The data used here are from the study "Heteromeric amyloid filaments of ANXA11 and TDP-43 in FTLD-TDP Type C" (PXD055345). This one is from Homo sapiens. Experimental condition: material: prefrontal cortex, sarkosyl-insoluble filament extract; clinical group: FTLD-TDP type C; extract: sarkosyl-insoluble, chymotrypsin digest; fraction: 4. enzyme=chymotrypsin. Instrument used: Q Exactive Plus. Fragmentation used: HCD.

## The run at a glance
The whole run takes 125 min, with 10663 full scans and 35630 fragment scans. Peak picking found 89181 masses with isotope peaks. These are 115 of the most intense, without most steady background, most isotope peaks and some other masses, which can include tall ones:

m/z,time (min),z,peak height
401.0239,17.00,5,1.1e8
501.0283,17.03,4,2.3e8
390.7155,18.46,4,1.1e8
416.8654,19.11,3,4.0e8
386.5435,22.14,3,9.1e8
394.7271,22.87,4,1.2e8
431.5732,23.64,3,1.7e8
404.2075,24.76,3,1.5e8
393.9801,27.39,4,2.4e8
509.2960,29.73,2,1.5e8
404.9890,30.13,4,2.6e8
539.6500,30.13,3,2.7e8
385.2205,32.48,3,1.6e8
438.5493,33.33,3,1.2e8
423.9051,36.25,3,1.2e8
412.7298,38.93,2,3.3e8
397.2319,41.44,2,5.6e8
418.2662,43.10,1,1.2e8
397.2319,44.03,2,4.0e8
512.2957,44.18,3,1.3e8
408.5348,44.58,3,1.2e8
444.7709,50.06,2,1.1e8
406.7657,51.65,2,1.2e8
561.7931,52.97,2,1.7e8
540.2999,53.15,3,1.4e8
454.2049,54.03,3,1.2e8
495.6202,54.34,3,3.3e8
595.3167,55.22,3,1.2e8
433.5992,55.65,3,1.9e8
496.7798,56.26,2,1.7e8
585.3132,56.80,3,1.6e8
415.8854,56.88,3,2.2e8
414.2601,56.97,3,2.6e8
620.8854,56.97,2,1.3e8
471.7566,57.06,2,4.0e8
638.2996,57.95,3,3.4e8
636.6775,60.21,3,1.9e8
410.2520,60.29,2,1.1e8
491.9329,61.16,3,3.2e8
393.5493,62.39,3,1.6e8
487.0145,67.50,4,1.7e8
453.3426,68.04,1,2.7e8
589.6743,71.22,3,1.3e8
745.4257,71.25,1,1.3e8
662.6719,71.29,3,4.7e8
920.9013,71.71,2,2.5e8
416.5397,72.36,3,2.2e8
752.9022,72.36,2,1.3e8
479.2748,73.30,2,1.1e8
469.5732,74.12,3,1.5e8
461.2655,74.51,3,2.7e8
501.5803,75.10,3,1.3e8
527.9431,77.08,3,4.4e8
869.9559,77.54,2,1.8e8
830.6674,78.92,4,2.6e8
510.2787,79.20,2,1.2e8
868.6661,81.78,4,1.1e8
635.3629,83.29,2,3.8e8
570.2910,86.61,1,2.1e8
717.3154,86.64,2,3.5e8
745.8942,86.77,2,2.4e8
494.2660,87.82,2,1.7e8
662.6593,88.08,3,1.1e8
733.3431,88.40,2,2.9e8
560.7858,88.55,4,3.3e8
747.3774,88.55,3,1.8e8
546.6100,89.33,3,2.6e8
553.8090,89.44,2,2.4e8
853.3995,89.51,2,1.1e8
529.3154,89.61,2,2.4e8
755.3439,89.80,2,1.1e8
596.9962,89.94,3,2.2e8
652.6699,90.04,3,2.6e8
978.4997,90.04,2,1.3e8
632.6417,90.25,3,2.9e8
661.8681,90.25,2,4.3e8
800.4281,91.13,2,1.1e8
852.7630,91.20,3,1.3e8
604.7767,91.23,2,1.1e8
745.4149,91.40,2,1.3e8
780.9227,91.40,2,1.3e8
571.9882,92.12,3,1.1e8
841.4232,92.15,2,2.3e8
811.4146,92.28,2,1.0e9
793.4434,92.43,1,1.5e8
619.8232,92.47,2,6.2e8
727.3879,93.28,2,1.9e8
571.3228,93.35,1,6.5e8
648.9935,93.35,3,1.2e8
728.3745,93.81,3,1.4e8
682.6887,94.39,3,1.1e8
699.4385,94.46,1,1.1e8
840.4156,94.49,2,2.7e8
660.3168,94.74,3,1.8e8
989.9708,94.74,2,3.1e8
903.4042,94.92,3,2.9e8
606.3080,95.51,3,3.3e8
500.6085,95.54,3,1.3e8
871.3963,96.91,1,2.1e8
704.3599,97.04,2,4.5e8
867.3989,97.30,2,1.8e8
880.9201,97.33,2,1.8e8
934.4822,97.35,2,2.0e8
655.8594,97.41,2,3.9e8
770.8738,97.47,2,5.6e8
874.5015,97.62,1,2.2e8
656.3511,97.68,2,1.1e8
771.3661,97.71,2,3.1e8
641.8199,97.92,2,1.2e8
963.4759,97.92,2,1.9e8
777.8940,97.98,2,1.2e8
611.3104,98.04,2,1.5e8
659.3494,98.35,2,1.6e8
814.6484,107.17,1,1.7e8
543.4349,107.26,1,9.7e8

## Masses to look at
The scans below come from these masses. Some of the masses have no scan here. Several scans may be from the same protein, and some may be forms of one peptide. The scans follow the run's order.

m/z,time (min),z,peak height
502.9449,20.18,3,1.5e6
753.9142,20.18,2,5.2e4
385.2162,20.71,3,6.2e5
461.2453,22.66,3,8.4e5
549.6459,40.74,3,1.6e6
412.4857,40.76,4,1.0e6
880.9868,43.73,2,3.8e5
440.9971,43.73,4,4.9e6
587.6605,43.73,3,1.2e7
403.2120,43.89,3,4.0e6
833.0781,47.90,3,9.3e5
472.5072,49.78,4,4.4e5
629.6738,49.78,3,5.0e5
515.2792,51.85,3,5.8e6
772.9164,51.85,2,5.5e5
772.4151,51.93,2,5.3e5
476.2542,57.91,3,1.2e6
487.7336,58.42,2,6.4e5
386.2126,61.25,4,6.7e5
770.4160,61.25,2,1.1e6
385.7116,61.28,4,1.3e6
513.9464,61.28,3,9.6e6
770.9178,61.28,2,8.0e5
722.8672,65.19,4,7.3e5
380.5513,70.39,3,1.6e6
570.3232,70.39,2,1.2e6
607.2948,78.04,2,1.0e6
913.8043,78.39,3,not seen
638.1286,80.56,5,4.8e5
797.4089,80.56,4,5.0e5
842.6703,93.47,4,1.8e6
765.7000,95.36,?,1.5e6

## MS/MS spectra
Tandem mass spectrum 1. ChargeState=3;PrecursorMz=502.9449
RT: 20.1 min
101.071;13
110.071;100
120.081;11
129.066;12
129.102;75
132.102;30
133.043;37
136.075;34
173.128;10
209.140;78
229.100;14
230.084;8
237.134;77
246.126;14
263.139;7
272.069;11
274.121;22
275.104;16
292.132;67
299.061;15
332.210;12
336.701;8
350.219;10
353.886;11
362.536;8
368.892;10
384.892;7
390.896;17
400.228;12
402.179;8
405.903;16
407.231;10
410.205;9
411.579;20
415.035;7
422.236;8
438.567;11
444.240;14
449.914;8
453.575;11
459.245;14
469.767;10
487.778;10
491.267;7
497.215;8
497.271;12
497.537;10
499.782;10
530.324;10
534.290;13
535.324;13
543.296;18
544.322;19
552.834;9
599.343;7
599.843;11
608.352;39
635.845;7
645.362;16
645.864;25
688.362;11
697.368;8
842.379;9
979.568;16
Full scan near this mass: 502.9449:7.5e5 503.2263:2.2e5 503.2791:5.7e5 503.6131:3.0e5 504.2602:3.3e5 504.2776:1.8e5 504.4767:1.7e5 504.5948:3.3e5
Fragment assignments: y1 +L 132.10; y2 +C[+57.0215] 292.13; y11 2+ 635.85; b2 +HV 237.13; b3 +I 350.22; b6 2+ +KGH 336.70; b9 2+ +SKS 487.78; b10 2+ +I 544.32; b11 2+ +Q 608.35; b12 2+ +C[+57.0215] 688.36; y2-H2O 274.12; y3-H2O 402.18; b3-H2O 332.21; b11-H2O 2+ 599.34; b11-NH3 2+ 599.84; a2 209.14; parent-NH3 3+ 497.27; imm. Q 101.07; imm. H 110.07; imm. C(cam) 133.04
Suggested sequence: HVIKGHSKSIQC[+57.0215]L (prob. 99%)

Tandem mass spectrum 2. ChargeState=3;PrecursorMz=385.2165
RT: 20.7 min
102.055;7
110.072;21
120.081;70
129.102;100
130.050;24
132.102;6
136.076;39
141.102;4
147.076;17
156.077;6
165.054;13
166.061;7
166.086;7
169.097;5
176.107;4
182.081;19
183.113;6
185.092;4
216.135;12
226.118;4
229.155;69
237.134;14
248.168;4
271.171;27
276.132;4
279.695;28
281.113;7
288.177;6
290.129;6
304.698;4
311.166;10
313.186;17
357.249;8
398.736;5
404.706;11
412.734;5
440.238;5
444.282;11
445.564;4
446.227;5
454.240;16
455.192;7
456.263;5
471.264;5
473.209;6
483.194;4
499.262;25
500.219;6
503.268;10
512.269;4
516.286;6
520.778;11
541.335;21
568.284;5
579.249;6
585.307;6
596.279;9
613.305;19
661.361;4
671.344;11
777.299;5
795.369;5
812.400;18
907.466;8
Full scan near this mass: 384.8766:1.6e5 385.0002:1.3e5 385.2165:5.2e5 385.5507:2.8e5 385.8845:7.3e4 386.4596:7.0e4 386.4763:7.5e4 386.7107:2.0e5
Fragment assignments: y1 +L 132.10; y2 +P 229.16; y3 +K 357.25; y4 +S 444.28; y5 +P 541.34; y5 2+ 271.17; y9 2+ 520.78; b4 499.26; b5 +N 613.31; y9-NH3 2+ 512.27; b5-NH3 596.28; b8-H2O 907.47; b8-H2O 2+ 454.24; a4 471.26; a5 585.31; int. PSK 313.19; int. DRNN 500.22
Suggested sequence: LDRNNPSKPL (prob. 99%)

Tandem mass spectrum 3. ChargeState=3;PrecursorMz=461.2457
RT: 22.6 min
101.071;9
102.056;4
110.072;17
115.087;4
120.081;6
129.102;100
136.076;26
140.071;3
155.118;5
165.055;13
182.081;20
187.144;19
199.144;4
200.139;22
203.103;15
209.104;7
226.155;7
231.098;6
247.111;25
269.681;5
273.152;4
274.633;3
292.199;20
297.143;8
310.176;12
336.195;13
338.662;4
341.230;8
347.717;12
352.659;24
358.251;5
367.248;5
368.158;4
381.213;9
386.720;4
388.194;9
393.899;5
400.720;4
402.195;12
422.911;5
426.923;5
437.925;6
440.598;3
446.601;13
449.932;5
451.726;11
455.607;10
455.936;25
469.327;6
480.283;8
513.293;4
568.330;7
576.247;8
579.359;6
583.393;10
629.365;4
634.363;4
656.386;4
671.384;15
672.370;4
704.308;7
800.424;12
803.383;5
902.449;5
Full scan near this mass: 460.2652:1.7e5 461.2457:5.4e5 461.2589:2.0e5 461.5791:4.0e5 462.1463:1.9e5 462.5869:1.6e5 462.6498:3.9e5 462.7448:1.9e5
Fragment assignments: y1 +Y 182.08; y2 +K 310.18; y3 +A 381.21; y4 +V 480.28; y5 +V 579.36; b2 +TE 231.10; b3 +H 368.16; b5 +AH 576.25; b6 +Q 704.31; b6 2+ 352.66; b7 +V 803.38; b7 2+ 402.20; b8 +V 902.45; b8 2+ 451.73; a2 203.10; imm. Q 101.07; imm. E 102.06; imm. H 110.07; imm. Y 136.08
Suggested sequence: TEHAHQVVVAKY (prob. 99%)

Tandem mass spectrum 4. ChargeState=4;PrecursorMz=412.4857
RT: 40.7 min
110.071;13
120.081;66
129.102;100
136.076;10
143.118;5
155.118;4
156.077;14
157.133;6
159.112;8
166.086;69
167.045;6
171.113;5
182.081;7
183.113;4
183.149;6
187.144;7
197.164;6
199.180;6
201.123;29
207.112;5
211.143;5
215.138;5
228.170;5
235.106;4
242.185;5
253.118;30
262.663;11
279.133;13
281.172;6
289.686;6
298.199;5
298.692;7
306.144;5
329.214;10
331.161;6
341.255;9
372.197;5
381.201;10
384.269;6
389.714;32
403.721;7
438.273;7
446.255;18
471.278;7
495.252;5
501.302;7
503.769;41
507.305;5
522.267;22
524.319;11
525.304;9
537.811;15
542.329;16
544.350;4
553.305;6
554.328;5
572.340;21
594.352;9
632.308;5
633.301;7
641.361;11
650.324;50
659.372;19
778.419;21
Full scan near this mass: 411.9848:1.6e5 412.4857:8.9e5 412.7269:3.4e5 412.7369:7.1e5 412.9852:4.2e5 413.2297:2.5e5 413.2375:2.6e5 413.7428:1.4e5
Fragment assignments: y1 +Y 182.08; y2 +P 279.13; y4 +SR 522.27; y5 +Q 650.32; y6 +K 778.42; y6 2+ 389.71; y7 2+ +I 446.26; y8 2+ +D 503.77; y9 2+ +V 553.31; b2 +KV 228.17; b3 +I 341.26; b5 +NS 542.33; y5-H2O 632.31; y5-NH3 633.30; y6-NH3 2+ 381.20; y8-NH3 2+ 495.25; b2-NH3 211.14; b4-NH3 438.27; b5-H2O 524.32; b5-NH3 525.30; b5-H2O 2+ 262.66; b10-H2O 2+ 554.33; int. QSR 372.20; imm. Y 136.08
Suggested sequence: KVINSVDIKQSRPY (prob. 99%)

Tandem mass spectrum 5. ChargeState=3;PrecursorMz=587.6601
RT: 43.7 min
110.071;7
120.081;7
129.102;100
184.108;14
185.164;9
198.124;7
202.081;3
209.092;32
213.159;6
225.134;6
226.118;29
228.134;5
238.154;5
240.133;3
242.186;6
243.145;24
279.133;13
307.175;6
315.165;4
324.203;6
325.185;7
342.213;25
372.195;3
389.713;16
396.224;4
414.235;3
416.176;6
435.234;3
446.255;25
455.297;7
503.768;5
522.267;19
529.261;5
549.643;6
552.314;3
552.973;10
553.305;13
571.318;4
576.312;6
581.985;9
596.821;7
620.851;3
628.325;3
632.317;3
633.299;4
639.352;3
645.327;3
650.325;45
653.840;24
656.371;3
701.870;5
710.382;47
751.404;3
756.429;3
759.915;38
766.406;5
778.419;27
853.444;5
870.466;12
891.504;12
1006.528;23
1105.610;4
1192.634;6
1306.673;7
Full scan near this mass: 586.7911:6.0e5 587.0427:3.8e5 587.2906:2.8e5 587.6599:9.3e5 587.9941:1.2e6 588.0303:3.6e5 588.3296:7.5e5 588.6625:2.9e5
Relative to scan 4, this peptide measures about 114.04 Da heavier. Shared peaks include that scan's y2, y4, y5, y6, y6 2+, y7 2+, y8 2+ and y9 2+. Shifted by that mass: scan 4's b2 to 342.21 (b3 here), b3 to 455.30 (b4 here), b5 to 656.37 (b6 here).
Fragment assignments: y2 +PY 279.13; y3 +R 435.23; y4 +S 522.27; y5 +Q 650.33; y6 +K 778.42; y6 2+ 389.71; y7 +I 891.50; y7 2+ 446.26; y8 +D 1006.53; y8 2+ 503.77; y9 2+ +V 553.31; y10 +S 1192.63; y10 2+ 596.82; y11 +N 1306.67; y11 2+ 653.84; y12 2+ +I 710.38; y13 2+ +V 759.92; y14 3+ +K 549.64; b2 +NK 243.15; b3 +V 342.21; b4 +I 455.30; b6 +NS 656.37; b8 +VD 870.47; y5-H2O 632.32; y5-NH3 633.30; y11-NH3 2+ 645.33; y12-NH3 2+ 701.87; y13-NH3 2+ 751.40; b2-H2O 225.13; b2-NH3 226.12; b3-H2O 324.20; b3-NH3 325.19; b5-NH3 552.31; b8-NH3 853.44; parent-NH3 3+ 581.99; int. VI-CO 185.16; int. NS 202.08; int. VI 213.16; int. IN 228.13; int. IK 242.19; int. INS 315.17; int. VINS 414.24; int. NSVD 416.18
Suggested sequence: NKVINSVDIKQSRPY (prob. 99%)

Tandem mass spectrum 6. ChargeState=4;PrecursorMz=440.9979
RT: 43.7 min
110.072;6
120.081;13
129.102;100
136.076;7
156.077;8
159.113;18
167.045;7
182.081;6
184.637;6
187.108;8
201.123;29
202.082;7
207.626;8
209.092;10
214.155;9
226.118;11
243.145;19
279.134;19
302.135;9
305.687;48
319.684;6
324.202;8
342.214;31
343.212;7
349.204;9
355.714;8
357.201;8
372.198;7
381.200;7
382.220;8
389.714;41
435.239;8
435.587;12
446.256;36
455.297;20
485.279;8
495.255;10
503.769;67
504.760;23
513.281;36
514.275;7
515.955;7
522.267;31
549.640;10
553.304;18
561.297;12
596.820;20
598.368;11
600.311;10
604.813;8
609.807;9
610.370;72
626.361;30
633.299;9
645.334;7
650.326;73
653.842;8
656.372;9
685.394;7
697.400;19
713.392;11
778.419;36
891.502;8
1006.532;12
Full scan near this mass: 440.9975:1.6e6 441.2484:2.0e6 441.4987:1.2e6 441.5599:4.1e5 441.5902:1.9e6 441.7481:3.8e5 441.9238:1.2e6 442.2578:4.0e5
The same neutral mass as scan 5, at another charge and at about the same time. Shared peaks include that scan's y7, y7 2+, y8, y8 2+, y9 2+, y10 2+, y11 2+ and y14 3+.
Fragment assignments: y1 +Y 182.08; y2 +P 279.13; y3 +R 435.24; y4 +S 522.27; y5 +Q 650.33; y6 +K 778.42; y6 2+ 389.71; y7 +I 891.50; y7 2+ 446.26; y8 +D 1006.53; y8 2+ 503.77; y9 2+ +V 553.30; y10 2+ +S 596.82; y11 2+ +N 653.84; y14 3+ +KVI 549.64; b2 +NK 243.15; b3 +V 342.21; b4 +I 455.30; b6 +NS 656.37; y5-NH3 633.30; y6-NH3 2+ 381.20; y8-NH3 2+ 495.26; b2-NH3 226.12; b3-H2O 324.20; b6-H2O 2+ 319.68; int. SV-CO 159.11; int. SV 187.11; int. NS 202.08; int. SVD 302.14; int. QSR 372.20; imm. Y 136.08
Suggested sequence: NKVINSVDIKQSRPY (prob. 99%)

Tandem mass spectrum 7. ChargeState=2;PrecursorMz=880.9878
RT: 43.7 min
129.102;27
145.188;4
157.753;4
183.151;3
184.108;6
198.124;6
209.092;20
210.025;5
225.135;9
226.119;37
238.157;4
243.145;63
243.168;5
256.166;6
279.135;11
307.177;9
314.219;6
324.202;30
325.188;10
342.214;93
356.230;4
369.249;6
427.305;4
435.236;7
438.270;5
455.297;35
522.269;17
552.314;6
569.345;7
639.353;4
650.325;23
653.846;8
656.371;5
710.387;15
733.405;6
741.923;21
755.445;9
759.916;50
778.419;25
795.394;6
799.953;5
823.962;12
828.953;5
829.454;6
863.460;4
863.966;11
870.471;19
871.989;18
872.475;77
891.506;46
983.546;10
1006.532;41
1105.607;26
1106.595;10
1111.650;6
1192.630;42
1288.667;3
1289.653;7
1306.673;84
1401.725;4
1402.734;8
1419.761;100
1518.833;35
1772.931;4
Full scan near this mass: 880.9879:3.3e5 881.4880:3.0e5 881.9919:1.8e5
The same neutral mass as scan 6, in a different charge state and at about the same time. Recurring here: scan 6's y2, y3, y4, y5, y6, y7, y8 and y11 2+.
Fragment assignments: y2 +PY 279.14; y3 +R 435.24; y4 +S 522.27; y5 +Q 650.33; y6 +K 778.42; y7 +I 891.51; y8 +D 1006.53; y9 +V 1105.61; y10 +S 1192.63; y11 +N 1306.67; y11 2+ 653.85; y12 +I 1419.76; y12 2+ 710.39; y13 +V 1518.83; y13 2+ 759.92; y14 2+ +K 823.96; b2 +NK 243.15; b3 +V 342.21; b4 +I 455.30; b5 +N 569.35; b6 +S 656.37; b7 +V 755.45; b8 +D 870.47; b9 +I 983.55; b10 +K 1111.65; b13 2+ +QSR 741.92; y11-H2O 1288.67; y11-NH3 1289.65; y12-NH3 1402.73; b2-H2O 225.14; b2-NH3 226.12; b3-H2O 324.20; b3-NH3 325.19; b4-NH3 438.27; b5-NH3 552.31; b6-NH3 639.35; b13-NH3 2+ 733.41; a3 314.22; a4 427.31; parent-H2O 2+ 871.99; parent-NH3 2+ 872.48
Suggested sequence: NKVINSVDIKQSRPY (prob. 99%)

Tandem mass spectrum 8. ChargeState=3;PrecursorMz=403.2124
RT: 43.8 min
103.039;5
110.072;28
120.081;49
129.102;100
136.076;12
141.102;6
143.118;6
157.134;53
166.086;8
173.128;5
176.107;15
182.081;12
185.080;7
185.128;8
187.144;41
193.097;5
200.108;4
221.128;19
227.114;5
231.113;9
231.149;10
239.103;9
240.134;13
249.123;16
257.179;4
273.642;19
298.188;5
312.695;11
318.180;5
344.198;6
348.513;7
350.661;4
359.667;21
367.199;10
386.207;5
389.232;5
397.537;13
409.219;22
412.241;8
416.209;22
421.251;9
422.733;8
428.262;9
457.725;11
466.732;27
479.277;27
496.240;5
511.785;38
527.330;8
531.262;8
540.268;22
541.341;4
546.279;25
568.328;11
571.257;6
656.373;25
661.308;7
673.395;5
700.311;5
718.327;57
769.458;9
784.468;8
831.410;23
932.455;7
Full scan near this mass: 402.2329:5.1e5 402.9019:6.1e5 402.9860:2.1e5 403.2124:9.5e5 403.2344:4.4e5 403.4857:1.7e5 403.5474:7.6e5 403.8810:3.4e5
Fragment assignments: y1 +F 166.09; y3 +SR 409.22; y4 +H 546.28; y4 2+ 273.64; y5 +D 661.31; y6 +G 718.33; y6 2+ 359.67; y7 +I 831.41; y7 2+ 416.21; y8 +T 932.46; y8 2+ 466.73; y9 2+ +F 540.27; y6-H2O 700.31; y6-H2O 2+ 350.66; y8-H2O 2+ 457.73; y9-H2O 2+ 531.26; parent-NH3 3+ 397.54; imm. H 110.07; imm. F 120.08
Suggested sequence: KFTIGDHSRF (prob. 99%)

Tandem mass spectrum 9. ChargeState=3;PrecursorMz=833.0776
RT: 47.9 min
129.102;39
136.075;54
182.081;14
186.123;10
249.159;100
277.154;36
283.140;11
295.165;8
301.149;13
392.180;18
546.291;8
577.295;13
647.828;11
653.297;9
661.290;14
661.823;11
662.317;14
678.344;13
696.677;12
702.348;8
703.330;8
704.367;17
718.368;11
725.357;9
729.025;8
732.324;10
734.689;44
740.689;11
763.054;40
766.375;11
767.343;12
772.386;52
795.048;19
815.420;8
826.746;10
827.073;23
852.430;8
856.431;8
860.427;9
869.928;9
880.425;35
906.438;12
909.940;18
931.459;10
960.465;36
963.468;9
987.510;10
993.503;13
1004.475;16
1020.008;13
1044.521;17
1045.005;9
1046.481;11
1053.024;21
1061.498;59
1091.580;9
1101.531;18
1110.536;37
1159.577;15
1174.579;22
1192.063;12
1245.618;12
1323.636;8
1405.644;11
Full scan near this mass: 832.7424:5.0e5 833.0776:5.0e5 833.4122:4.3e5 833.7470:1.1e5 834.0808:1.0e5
Fragment assignments: y1 +Y 182.08; y2 +I 295.17; y6 661.29; y7 +A 732.32; y8 +K 860.43; y10 +GS 1004.48; y11 +G 1061.50; y12 +L 1174.58; y13 +A 1245.62; y14 +C[+57.0215] 1405.64; y14 2+ 703.33; y18 2+ 909.94; y19 2+ +T 960.47; y21 2+ +GK 1053.02; y21 3+ 702.35; y22 2+ +D 1110.54; y22 3+ 740.69; y23 2+ +Y 1192.06; y23 3+ 795.05; b2 +IY 277.15; b3 +D 392.18; b5 +GK 577.30; b6 +T 678.34; b10 1091.58; b10 2+ 546.29; b12 2+ +C[+57.0215]A 661.82; b13 2+ +L 718.37; b20 2+ 1044.52; b22 2+ +GG 1101.53; b15-H2O 2+ 766.38; a2 249.16; parent-H2O 3+ 826.75; parent-NH3 3+ 827.07; int. GK 186.12; int. DGK 301.15; imm. Y 136.08
Suggested sequence: IYDGKTGEKVC[+57.0215]ALGGSKAHDGGIY picked at isotope +1 (prob. 99%)

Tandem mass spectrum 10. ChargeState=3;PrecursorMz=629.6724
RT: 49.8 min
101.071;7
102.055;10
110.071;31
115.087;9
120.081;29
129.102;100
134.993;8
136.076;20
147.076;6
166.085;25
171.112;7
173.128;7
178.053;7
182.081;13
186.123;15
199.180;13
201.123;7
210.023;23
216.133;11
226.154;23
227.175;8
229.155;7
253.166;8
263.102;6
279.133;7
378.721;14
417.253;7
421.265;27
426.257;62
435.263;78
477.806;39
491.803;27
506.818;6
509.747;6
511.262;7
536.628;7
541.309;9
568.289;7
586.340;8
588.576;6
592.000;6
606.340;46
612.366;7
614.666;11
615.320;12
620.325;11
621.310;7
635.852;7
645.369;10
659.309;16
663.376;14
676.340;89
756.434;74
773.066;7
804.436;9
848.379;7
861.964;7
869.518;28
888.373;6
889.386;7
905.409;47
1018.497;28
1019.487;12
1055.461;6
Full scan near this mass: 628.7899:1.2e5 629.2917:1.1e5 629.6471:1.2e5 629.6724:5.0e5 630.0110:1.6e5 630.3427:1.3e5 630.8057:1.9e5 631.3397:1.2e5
Fragment assignments: y1 +F 166.09; y6 676.34; y8 +GD 848.38; y9 +G 905.41; y10 +I 1018.50; y10 2+ 509.75; b5 541.31; b7 +SK 756.43; b7 2+ 378.72; b8 +I 869.52; b8 2+ 435.26; b9 2+ +I 491.80; b12 2+ +GGD 606.34; b16 2+ 804.44; y2-NH3 263.10; y6-NH3 659.31; y9-NH3 888.37; b8-H2O 2+ 426.26; a2 201.12; int. IG 171.11; int. KG 186.12; int. II-CO 199.18; int. SK 216.13; int. PK 226.15; int. II 227.18; int. PKGNN 511.26; imm. E 102.06; imm. F 120.08
Suggested sequence: VERGVSKIIGGDPKGNNF (prob. 90%)

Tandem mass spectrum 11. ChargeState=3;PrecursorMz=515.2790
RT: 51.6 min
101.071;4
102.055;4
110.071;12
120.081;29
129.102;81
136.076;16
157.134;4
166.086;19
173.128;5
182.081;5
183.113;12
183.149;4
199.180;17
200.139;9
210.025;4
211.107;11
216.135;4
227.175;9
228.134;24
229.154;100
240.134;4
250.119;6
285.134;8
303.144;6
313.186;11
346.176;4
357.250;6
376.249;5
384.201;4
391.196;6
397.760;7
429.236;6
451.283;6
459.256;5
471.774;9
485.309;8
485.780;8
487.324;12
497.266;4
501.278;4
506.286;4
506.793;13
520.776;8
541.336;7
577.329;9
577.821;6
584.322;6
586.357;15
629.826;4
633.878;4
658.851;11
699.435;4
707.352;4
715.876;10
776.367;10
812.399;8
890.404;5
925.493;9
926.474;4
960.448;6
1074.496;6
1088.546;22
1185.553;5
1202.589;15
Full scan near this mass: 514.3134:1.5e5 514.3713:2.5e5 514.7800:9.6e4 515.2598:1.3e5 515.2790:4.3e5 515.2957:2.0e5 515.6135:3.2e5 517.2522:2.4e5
Relative to scan 2, the neutral mass is about 390.19 Da heavier. Recurring here: that scan's y2, y3, y5 and y9 2+.
Fragment assignments: y2 +PL 229.15; y3 +K 357.25; y5 +PS 541.34; y9 2+ 520.78; y10 2+ +L 577.33; y11 2+ +Y 658.85; y12 2+ +N 715.88; b2 +IN 228.13; b3 +Y 391.20; y12-NH3 2+ 707.35; b2-NH3 211.11; a2 200.14; int. PSK 313.19; imm. Y 136.08
Suggested sequence: INYLDRNNPSKPL (prob. 99%)

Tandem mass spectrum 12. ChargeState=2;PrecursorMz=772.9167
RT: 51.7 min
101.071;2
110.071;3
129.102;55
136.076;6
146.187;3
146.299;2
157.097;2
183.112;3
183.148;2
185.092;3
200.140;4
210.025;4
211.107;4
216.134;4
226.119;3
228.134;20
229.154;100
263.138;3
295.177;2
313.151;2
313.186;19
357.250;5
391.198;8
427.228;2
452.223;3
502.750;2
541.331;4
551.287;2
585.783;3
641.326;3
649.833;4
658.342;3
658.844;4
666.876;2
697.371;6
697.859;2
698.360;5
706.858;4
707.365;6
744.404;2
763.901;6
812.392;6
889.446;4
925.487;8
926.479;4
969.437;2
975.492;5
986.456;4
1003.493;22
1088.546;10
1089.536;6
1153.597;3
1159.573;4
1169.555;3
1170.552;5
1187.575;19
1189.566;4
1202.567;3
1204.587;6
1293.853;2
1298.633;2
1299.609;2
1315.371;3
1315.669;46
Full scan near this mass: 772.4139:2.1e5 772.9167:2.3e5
Fragment assignments: y2 +PL 229.15; y3 +K 357.25; y5 +PS 541.33; y11 2+ 658.84; b2 +IN 228.13; b3 +Y 391.20; b7 889.45; b8 +N 1003.49; b10 +PS 1187.58; b11 +K 1315.67; b11 2+ 658.34; b12 2+ +P 706.86; y12-NH3 2+ 707.37; b2-NH3 211.11; b8-NH3 986.46; b10-H2O 1169.56; b10-NH3 1170.55; b10-NH3 2+ 585.78; b11-NH3 1298.63; b11-NH3 2+ 649.83; b12-H2O 2+ 697.86; b12-NH3 2+ 698.36; a2 200.14; a8 975.49; a10 1159.57; parent-NH3 2+ 763.90; int. PS-CO 157.10; int. PS 185.09; int. SK 216.13; int. PSK-H2O 295.18; int. PSK 313.19; int. NPSK 427.23; imm. Y 136.08
Suggested sequence: INYLDRNNPSKPL picked at isotope +1 (prob. 99%)

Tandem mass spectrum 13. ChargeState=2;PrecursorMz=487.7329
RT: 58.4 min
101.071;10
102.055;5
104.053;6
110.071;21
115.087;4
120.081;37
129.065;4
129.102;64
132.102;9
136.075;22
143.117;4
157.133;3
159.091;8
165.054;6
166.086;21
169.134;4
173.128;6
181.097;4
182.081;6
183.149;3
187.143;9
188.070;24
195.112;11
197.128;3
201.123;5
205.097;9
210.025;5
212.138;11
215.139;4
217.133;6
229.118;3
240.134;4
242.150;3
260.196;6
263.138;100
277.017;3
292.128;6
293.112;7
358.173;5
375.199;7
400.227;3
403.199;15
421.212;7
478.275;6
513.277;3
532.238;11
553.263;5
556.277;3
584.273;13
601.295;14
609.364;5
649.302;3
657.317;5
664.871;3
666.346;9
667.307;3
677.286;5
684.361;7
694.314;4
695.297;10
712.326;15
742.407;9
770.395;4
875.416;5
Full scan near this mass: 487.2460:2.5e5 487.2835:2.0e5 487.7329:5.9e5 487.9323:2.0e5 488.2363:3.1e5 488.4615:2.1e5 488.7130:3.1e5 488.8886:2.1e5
Fragment assignments: y1 +F 166.09; y2 +P 263.14; b3 +KYE 421.21; b4 +Y 584.27; b5 +Q 712.33; b3-H2O 403.20; b5-H2O 694.31; b5-NH3 695.30; a4 556.28; imm. Q 101.07; imm. E 102.06; imm. F 120.08; imm. Y 136.08
Suggested sequence: KYEYQPF (prob. 80%)

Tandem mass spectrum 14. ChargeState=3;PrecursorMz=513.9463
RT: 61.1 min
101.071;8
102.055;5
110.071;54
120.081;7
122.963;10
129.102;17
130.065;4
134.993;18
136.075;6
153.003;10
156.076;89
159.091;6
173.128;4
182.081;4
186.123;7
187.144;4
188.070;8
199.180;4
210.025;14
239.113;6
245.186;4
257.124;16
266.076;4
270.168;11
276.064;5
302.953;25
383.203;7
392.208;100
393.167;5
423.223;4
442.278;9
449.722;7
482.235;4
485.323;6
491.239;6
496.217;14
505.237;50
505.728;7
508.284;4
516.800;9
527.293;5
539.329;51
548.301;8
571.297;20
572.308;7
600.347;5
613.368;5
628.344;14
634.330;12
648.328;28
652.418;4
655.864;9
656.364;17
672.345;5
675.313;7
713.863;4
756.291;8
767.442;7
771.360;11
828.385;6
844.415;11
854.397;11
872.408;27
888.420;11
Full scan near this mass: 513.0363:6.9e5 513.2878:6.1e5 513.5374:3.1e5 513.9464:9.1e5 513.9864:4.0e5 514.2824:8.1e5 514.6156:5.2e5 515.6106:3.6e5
Fragment assignments: y2 +LL 245.19; y6 767.44; b4 571.30; b5 +T 672.35; b10 2+ 648.33; imm. Q 101.07; imm. E 102.06; imm. H 110.07; imm. W 159.09
Suggested sequence: RIWDTTQKEHLL (prob. 90%)

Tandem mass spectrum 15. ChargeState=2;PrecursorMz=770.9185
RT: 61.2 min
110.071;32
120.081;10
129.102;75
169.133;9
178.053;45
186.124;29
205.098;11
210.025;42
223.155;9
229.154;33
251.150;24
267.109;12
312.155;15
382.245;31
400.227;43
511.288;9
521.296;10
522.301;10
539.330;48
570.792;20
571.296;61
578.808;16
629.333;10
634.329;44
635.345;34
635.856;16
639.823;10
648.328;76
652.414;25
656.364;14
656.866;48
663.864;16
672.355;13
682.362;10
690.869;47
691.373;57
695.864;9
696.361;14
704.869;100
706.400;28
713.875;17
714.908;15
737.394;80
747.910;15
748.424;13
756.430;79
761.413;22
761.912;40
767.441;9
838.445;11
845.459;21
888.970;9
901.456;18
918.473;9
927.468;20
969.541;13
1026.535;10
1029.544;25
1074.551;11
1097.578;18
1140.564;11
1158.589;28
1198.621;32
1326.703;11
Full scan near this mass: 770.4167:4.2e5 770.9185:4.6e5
Fragment assignments: y3 +HLL 382.25; y4 +E 511.29; y6 +QK 767.44; y8 +TT 969.54; b4 571.30; b7 +TTQ 901.46; b8 +K 1029.54; b9 +E 1158.59; b10 2+ +H 648.33; b11 2+ +L 704.87; b9-H2O 2+ 570.79; b10-NH3 2+ 639.82; b11-H2O 2+ 695.86; b11-NH3 2+ 696.36; parent-H2O 2+ 761.41; parent-NH3 2+ 761.91; imm. H 110.07
Suggested sequence: RIWDTTQKEHLL picked at isotope +1 (prob. 99%)

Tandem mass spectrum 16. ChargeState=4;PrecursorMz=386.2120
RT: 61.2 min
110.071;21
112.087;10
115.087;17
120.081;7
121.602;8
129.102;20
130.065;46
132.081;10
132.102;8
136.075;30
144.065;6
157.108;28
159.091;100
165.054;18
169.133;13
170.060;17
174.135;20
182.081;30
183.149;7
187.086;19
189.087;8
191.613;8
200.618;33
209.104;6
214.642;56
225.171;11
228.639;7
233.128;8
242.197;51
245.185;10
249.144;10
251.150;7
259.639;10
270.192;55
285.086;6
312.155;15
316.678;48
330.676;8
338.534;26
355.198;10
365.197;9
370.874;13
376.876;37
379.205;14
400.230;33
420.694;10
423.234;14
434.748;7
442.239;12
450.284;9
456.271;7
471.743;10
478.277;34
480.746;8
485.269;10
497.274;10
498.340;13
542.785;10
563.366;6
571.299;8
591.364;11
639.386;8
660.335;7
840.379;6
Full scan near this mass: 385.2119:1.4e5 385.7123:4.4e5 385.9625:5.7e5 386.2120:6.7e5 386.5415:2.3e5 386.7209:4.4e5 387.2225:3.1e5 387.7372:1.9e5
Fragment assignments: y1 +L 132.10; y2 +L 245.19; y5 +KEH 639.39; y7 2+ +TQ 434.75; y8 2+ +T 485.27; y9 2+ +D 542.79; b2 +RI 270.19; b3 +W 456.27; b3 2+ 228.64; b4 +D 571.30; a2 242.20; imm. H 110.07; imm. R-NH3 112.09; imm. W 159.09
Suggested sequence: RIWDTTQKEHLL picked at isotope +2 (prob. 90%)

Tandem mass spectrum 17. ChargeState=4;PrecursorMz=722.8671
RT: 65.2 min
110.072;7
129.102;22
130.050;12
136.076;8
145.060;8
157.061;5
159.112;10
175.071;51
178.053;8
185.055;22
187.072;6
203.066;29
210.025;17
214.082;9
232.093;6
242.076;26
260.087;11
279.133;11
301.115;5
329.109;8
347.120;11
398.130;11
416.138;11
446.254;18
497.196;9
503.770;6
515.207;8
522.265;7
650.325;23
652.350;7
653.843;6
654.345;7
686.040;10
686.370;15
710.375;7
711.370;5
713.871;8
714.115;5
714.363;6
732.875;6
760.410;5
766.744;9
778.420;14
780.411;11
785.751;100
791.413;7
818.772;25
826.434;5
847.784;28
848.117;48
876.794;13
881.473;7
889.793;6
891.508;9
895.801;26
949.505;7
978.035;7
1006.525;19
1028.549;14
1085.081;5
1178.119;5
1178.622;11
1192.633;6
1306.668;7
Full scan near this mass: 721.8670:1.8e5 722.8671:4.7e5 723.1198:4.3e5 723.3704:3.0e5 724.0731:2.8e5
Fragment assignments: y2 +PY 279.13; y4 +SR 522.27; y5 +Q 650.33; y6 +K 778.42; y7 +I 891.51; y7 2+ 446.25; y8 +D 1006.53; y8 2+ 503.77; y10 +SV 1192.63; y11 +N 1306.67; y11 2+ 653.84; y12 2+ +I 710.38; y16 2+ 949.51; y17 2+ +G 978.04; y17 3+ 652.35; y18 2+ +T 1028.55; y18 3+ 686.04; y19 2+ +I 1085.08; y20 3+ +E 766.74; y21 2+ +G 1178.12; y21 3+ 785.75; y22 3+ +V 818.77; y23 3+ +S 847.78; y24 3+ +S 876.79; y25 3+ +G 895.80; b2 +DS 203.07; b3 +G 260.09; b4 +S 347.12; y6-H2O 760.41; b2-H2O 185.06; b3-H2O 242.08; b4-H2O 329.11; b5-H2O 416.14; b6-H2O 515.21; a2 175.07; a3 232.09; int. SG 145.06; int. GE 187.07; imm. H 110.07; imm. Y 136.08; y11 2+ 13C 654.35; y18 3+ 13C 686.37; y23 3+ 13C 848.12; y21 2+ 13C 1178.62
Suggested sequence: DSGSSVGEITGHNKVINSVDIKQSRPY picked at isotope +1 (prob. 99%)

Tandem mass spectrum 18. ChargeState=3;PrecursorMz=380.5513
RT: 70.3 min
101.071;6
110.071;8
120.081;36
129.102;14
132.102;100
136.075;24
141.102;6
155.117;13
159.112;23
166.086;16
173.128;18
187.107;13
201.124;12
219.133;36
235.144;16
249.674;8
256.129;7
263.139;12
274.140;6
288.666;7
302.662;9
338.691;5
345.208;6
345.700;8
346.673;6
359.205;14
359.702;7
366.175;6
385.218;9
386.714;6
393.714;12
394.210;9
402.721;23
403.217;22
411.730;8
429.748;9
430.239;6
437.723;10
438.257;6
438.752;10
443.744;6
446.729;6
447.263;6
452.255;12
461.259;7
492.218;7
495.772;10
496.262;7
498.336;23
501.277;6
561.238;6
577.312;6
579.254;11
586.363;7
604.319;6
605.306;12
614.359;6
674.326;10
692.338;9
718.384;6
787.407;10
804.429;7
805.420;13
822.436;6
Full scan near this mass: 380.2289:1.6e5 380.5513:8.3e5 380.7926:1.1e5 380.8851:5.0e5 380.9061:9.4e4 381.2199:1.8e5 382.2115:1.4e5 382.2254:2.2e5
Fragment assignments: y1 +L 132.10; y2 +S 219.13; b7 822.44; b7 2+ 411.73; b8 2+ +V 461.26; y2-H2O 201.12; b2-H2O 2+ 120.08; b4-NH3 492.22; b5-H2O 604.32; b5-NH3 605.31; b5-H2O 2+ 302.66; b6-NH3 718.38; b6-H2O 2+ 359.21; b6-NH3 2+ 359.70; b7-H2O 804.43; b7-NH3 805.42; b7-H2O 2+ 402.72; b7-NH3 2+ 403.22; b8-H2O 2+ 452.26; b9-H2O 2+ 495.77; b9-NH3 2+ 496.26; a1 101.07; int. SV-CO 159.11; int. SV 187.11; int. SVS-H2O 256.13; int. SVS 274.14; int. DHL 366.18; imm. H 110.07
Suggested sequence: QKDHLLSVSL (prob. 80%)

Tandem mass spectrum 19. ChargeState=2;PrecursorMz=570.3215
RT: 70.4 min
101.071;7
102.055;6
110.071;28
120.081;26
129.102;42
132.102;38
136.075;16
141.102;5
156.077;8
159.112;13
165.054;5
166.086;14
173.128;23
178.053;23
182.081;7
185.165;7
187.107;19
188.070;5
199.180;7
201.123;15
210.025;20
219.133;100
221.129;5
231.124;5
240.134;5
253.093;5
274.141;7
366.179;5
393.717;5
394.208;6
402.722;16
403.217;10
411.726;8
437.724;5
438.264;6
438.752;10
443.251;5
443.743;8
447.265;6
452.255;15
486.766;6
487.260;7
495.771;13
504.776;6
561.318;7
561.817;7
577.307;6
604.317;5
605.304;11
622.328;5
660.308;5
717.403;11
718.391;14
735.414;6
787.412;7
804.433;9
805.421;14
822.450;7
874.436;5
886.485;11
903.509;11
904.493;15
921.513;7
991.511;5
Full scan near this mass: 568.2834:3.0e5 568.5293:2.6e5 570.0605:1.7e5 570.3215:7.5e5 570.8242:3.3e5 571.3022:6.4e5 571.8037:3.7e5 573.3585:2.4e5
Fragment assignments: y1 +L 132.10; y2 +S 219.13; b5 622.33; b6 +L 735.41; b7 +S 822.45; b7 2+ 411.73; b8 +V 921.51; b9 2+ +S 504.78; y2-H2O 201.12; b2-NH3 240.13; b5-H2O 604.32; b5-NH3 605.30; b6-H2O 717.40; b6-NH3 718.39; b7-H2O 804.43; b7-NH3 805.42; b7-H2O 2+ 402.72; b7-NH3 2+ 403.22; b8-H2O 903.51; b8-NH3 904.49; b8-H2O 2+ 452.26; b9-NH3 991.51; b9-H2O 2+ 495.77; a1 101.07; parent-H2O 2+ 561.32; int. SV-CO 159.11; int. SV 187.11; int. DH 253.09; int. SVS 274.14; int. DHL 366.18; imm. H 110.07; parent-H2O 2+ 13C 561.82
Suggested sequence: QKDHLLSVSL (prob. 95%)

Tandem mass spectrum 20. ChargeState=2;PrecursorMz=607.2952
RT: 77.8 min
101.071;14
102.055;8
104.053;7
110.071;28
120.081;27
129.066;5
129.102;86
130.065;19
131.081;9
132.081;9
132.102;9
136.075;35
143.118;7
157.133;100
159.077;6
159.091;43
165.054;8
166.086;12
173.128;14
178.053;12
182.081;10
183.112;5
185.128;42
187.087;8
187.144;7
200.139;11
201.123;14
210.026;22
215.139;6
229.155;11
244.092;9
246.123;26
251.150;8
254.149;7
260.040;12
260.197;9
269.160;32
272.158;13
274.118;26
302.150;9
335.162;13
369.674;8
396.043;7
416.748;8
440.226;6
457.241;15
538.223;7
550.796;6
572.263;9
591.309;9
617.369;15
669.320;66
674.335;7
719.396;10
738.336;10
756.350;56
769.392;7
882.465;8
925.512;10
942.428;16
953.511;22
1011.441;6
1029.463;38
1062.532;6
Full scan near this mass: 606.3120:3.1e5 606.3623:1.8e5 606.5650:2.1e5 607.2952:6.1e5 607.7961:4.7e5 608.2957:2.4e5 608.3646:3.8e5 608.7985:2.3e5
Fragment assignments: y1 +L 132.10; y2 +H 269.16; y4 +ST 457.24; y5 +D 572.26; y6 +P 669.32; y6 2+ 335.16; y7 +S 756.35; y8 +W 942.43; y9 +S 1029.46; b2 +AI 185.13; b3 +S 272.16; y2-H2O 251.15; y7-H2O 738.34; y7-H2O 2+ 369.67; y9-H2O 1011.44; b3-H2O 254.15; b4-H2O 440.23; a2 157.13; int. IS-CO 173.13; int. IS-H2O 183.11; int. IS 201.12; int. SW-CO 246.12; int. SW 274.12; int. PDSTH 538.22; imm. H 110.07; imm. W 159.09
Suggested sequence: AISWSPDSTHL (prob. 99%)

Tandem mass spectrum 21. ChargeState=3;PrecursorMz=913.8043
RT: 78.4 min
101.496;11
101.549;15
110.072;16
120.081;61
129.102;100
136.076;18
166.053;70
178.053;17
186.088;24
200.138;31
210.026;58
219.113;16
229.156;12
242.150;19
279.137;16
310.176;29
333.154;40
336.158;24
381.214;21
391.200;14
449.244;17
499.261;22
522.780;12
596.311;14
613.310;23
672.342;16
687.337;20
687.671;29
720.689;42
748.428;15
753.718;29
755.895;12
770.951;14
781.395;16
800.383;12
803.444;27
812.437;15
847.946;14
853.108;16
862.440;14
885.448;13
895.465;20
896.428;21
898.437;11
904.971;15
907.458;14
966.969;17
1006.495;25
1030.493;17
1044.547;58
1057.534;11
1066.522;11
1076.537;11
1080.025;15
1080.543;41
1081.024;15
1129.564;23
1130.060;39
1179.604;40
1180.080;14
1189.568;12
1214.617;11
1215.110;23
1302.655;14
Fragment assignments: y2 +KY 310.18; y3 +A 381.21; b4 499.26; b5 +N 613.31; b7 +PA 781.40; b7 2+ 391.20; b10 +LAD 1080.54; b18 2+ 1030.49; b19 2+ +V 1080.03; b20 2+ +V 1129.56; b22 2+ +VA 1214.62; parent-NH3 3+ 907.46; imm. H 110.07; imm. Y 136.08; b20 2+ 13C 1130.06; b22 2+ 13C 1215.11
Suggested sequence: RNIDNPALADIYTEHAHQVVVAKY picked at isotope +2 (prob. 85%)

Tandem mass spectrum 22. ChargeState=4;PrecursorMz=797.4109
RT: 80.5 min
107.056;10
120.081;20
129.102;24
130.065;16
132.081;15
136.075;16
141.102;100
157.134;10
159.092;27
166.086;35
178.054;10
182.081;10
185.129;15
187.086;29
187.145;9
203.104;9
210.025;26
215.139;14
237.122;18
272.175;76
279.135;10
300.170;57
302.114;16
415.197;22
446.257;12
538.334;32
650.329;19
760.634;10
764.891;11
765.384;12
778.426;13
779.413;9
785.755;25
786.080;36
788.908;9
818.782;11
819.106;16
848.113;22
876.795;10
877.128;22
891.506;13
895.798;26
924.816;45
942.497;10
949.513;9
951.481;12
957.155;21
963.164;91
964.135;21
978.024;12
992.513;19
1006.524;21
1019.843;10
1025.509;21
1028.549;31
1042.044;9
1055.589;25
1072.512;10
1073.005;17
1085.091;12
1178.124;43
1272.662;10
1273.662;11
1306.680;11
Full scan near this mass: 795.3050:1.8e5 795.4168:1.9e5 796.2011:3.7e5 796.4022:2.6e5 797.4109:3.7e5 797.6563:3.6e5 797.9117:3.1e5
Against scan 6, the neutral mass is about 1425.65 Da heavier. Shared peaks include scan 6's y1, y2, y5, y6, y7, y7 2+ and y8.
Fragment assignments: y1 +Y 182.08; y2 +P 279.14; y5 +QSR 650.33; y6 +K 778.43; y7 +I 891.51; y7 2+ 446.26; y8 +D 1006.52; y11 +NSV 1306.68; y16 2+ 949.51; y17 2+ +G 978.02; y18 2+ +T 1028.55; y19 2+ +I 1085.09; y21 2+ +GE 1178.12; y21 3+ 785.76; y22 3+ +V 818.78; y24 3+ +SS 876.80; y25 3+ +G 895.80; y26 3+ +S 924.82; y27 3+ +D 963.16; b2 +LW 300.17; b3 +D 415.20; a2 272.18; int. IT-CO 187.15; int. IT 215.14; int. WD 302.11; imm. Y 136.08; imm. W 159.09; y24 3+ 13C 877.13
Suggested sequence: LWDSGSSVGEITGHNKVINSVDIKQSRPY (prob. 99%)

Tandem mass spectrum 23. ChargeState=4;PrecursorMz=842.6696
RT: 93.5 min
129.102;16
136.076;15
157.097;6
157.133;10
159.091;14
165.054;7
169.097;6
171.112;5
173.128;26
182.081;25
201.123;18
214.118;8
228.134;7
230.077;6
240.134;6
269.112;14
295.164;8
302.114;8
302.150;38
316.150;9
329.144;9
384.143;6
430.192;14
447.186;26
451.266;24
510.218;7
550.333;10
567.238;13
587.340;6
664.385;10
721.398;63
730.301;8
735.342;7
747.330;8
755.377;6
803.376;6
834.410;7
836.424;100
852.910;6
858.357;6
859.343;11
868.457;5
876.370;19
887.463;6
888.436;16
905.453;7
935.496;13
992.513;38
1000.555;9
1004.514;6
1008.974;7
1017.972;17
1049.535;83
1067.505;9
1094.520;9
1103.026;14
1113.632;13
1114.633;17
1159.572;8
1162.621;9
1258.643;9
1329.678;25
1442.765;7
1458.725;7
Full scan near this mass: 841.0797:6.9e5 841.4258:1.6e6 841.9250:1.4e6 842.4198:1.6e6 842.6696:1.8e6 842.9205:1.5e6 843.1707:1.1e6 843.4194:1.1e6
Fragment assignments: y1 +Y 182.08; y2 +L 295.16; y3 +R 451.27; y4 +V 550.33; y6 +GN 721.40; y7 +D 836.42; y8 +V 935.50; y9 +G 992.51; y10 +G 1049.54; y11 +I 1162.62; b2 +SI 201.12; b3 +D 316.15; b4 +N 430.19; b7 +PGY 747.33; b8 +E 876.37; b16 2+ 852.91; b20 2+ 1017.97; b21 2+ +V 1067.51; b22 2+ +A 1103.03; b23 2+ +I 1159.57; b5-NH3 510.22; b6-NH3 567.24; b7-NH3 730.30; b8-H2O 858.36; b8-NH3 859.34; b20-H2O 2+ 1008.97; b22-NH3 2+ 1094.52; a2 173.13; int. GV-CO 129.10; int. GV 157.10; int. VA 171.11; int. NV 214.12; int. IGG 228.13; int. DN 230.08; int. GGVD 329.14; int. PGYE 447.19; imm. Y 136.08
Suggested sequence: SIDNPGYEPEVVAVHPGGDTVAIGGVDGNVRLY picked at isotope +1 (prob. 99%)

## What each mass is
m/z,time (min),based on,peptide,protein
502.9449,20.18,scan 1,HVIKGHSKSIQC[+57.0215]L,WDR1
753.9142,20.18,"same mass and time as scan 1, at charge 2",HVIKGHSKSIQC[+57.0215]L,WDR1
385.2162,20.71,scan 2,LDRNNPSKPL,WDR1
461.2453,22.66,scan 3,TEHAHQVVVAKY,WDR1
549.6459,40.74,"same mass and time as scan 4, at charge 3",KVINSVDIKQSRPY,WDR1
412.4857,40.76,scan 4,KVINSVDIKQSRPY,WDR1
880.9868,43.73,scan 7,NKVINSVDIKQSRPY,WDR1
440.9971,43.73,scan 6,NKVINSVDIKQSRPY,WDR1
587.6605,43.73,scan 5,NKVINSVDIKQSRPY,WDR1
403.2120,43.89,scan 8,KFTIGDHSRF,WDR1
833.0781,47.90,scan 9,IYDGKTGEKVC[+57.0215]ALGGSKAHDGGIY picked at isotope +1,WDR1
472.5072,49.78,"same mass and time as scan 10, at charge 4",VERGVSKIIGGDPKGNNF,WDR1
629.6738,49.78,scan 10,VERGVSKIIGGDPKGNNF,WDR1
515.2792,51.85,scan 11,INYLDRNNPSKPL,WDR1
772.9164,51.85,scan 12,INYLDRNNPSKPL picked at isotope +1,WDR1
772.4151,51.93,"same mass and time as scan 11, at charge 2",INYLDRNNPSKPL,WDR1
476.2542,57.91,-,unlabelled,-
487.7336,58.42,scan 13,KYEYQPF (uncertain),"WDR1, if the peptide is right"
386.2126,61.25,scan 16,RIWDTTQKEHLL picked at isotope +2,WDR1
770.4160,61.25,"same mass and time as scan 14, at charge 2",RIWDTTQKEHLL,WDR1
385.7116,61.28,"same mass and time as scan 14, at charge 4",RIWDTTQKEHLL,WDR1
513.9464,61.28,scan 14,RIWDTTQKEHLL,WDR1
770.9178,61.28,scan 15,RIWDTTQKEHLL picked at isotope +1,WDR1
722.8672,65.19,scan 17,DSGSSVGEITGHNKVINSVDIKQSRPY picked at isotope +1,WDR1
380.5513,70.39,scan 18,QKDHLLSVSL (uncertain),"WDR1, if the peptide is right"
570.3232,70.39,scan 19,QKDHLLSVSL,WDR1
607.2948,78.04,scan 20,AISWSPDSTHL,WDR1
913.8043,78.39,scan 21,RNIDNPALADIYTEHAHQVVVAKY picked at isotope +2,WDR1
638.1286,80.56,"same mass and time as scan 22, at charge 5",LWDSGSSVGEITGHNKVINSVDIKQSRPY,WDR1
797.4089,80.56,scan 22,LWDSGSSVGEITGHNKVINSVDIKQSRPY,WDR1
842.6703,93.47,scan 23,SIDNPGYEPEVVAVHPGGDTVAIGGVDGNVRLY picked at isotope +1,WDR1
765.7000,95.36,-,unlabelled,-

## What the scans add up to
- Scans 1, 2, 3, 4, 5, 6, 7, 8, 9, 10, 11, 12, 14, 15, 16, 17, 19, 20, 21, 22 and 23: 16 peptides of WD repeat-containing protein 1 (WDR1, O75083). These scans cover residues 15-32, 43-66, 83-94, 132-160, 182-191, 215-249, 288-297, 301-326 and 440-472 of its 606 residues. Scans 13 and 18 may belong here too.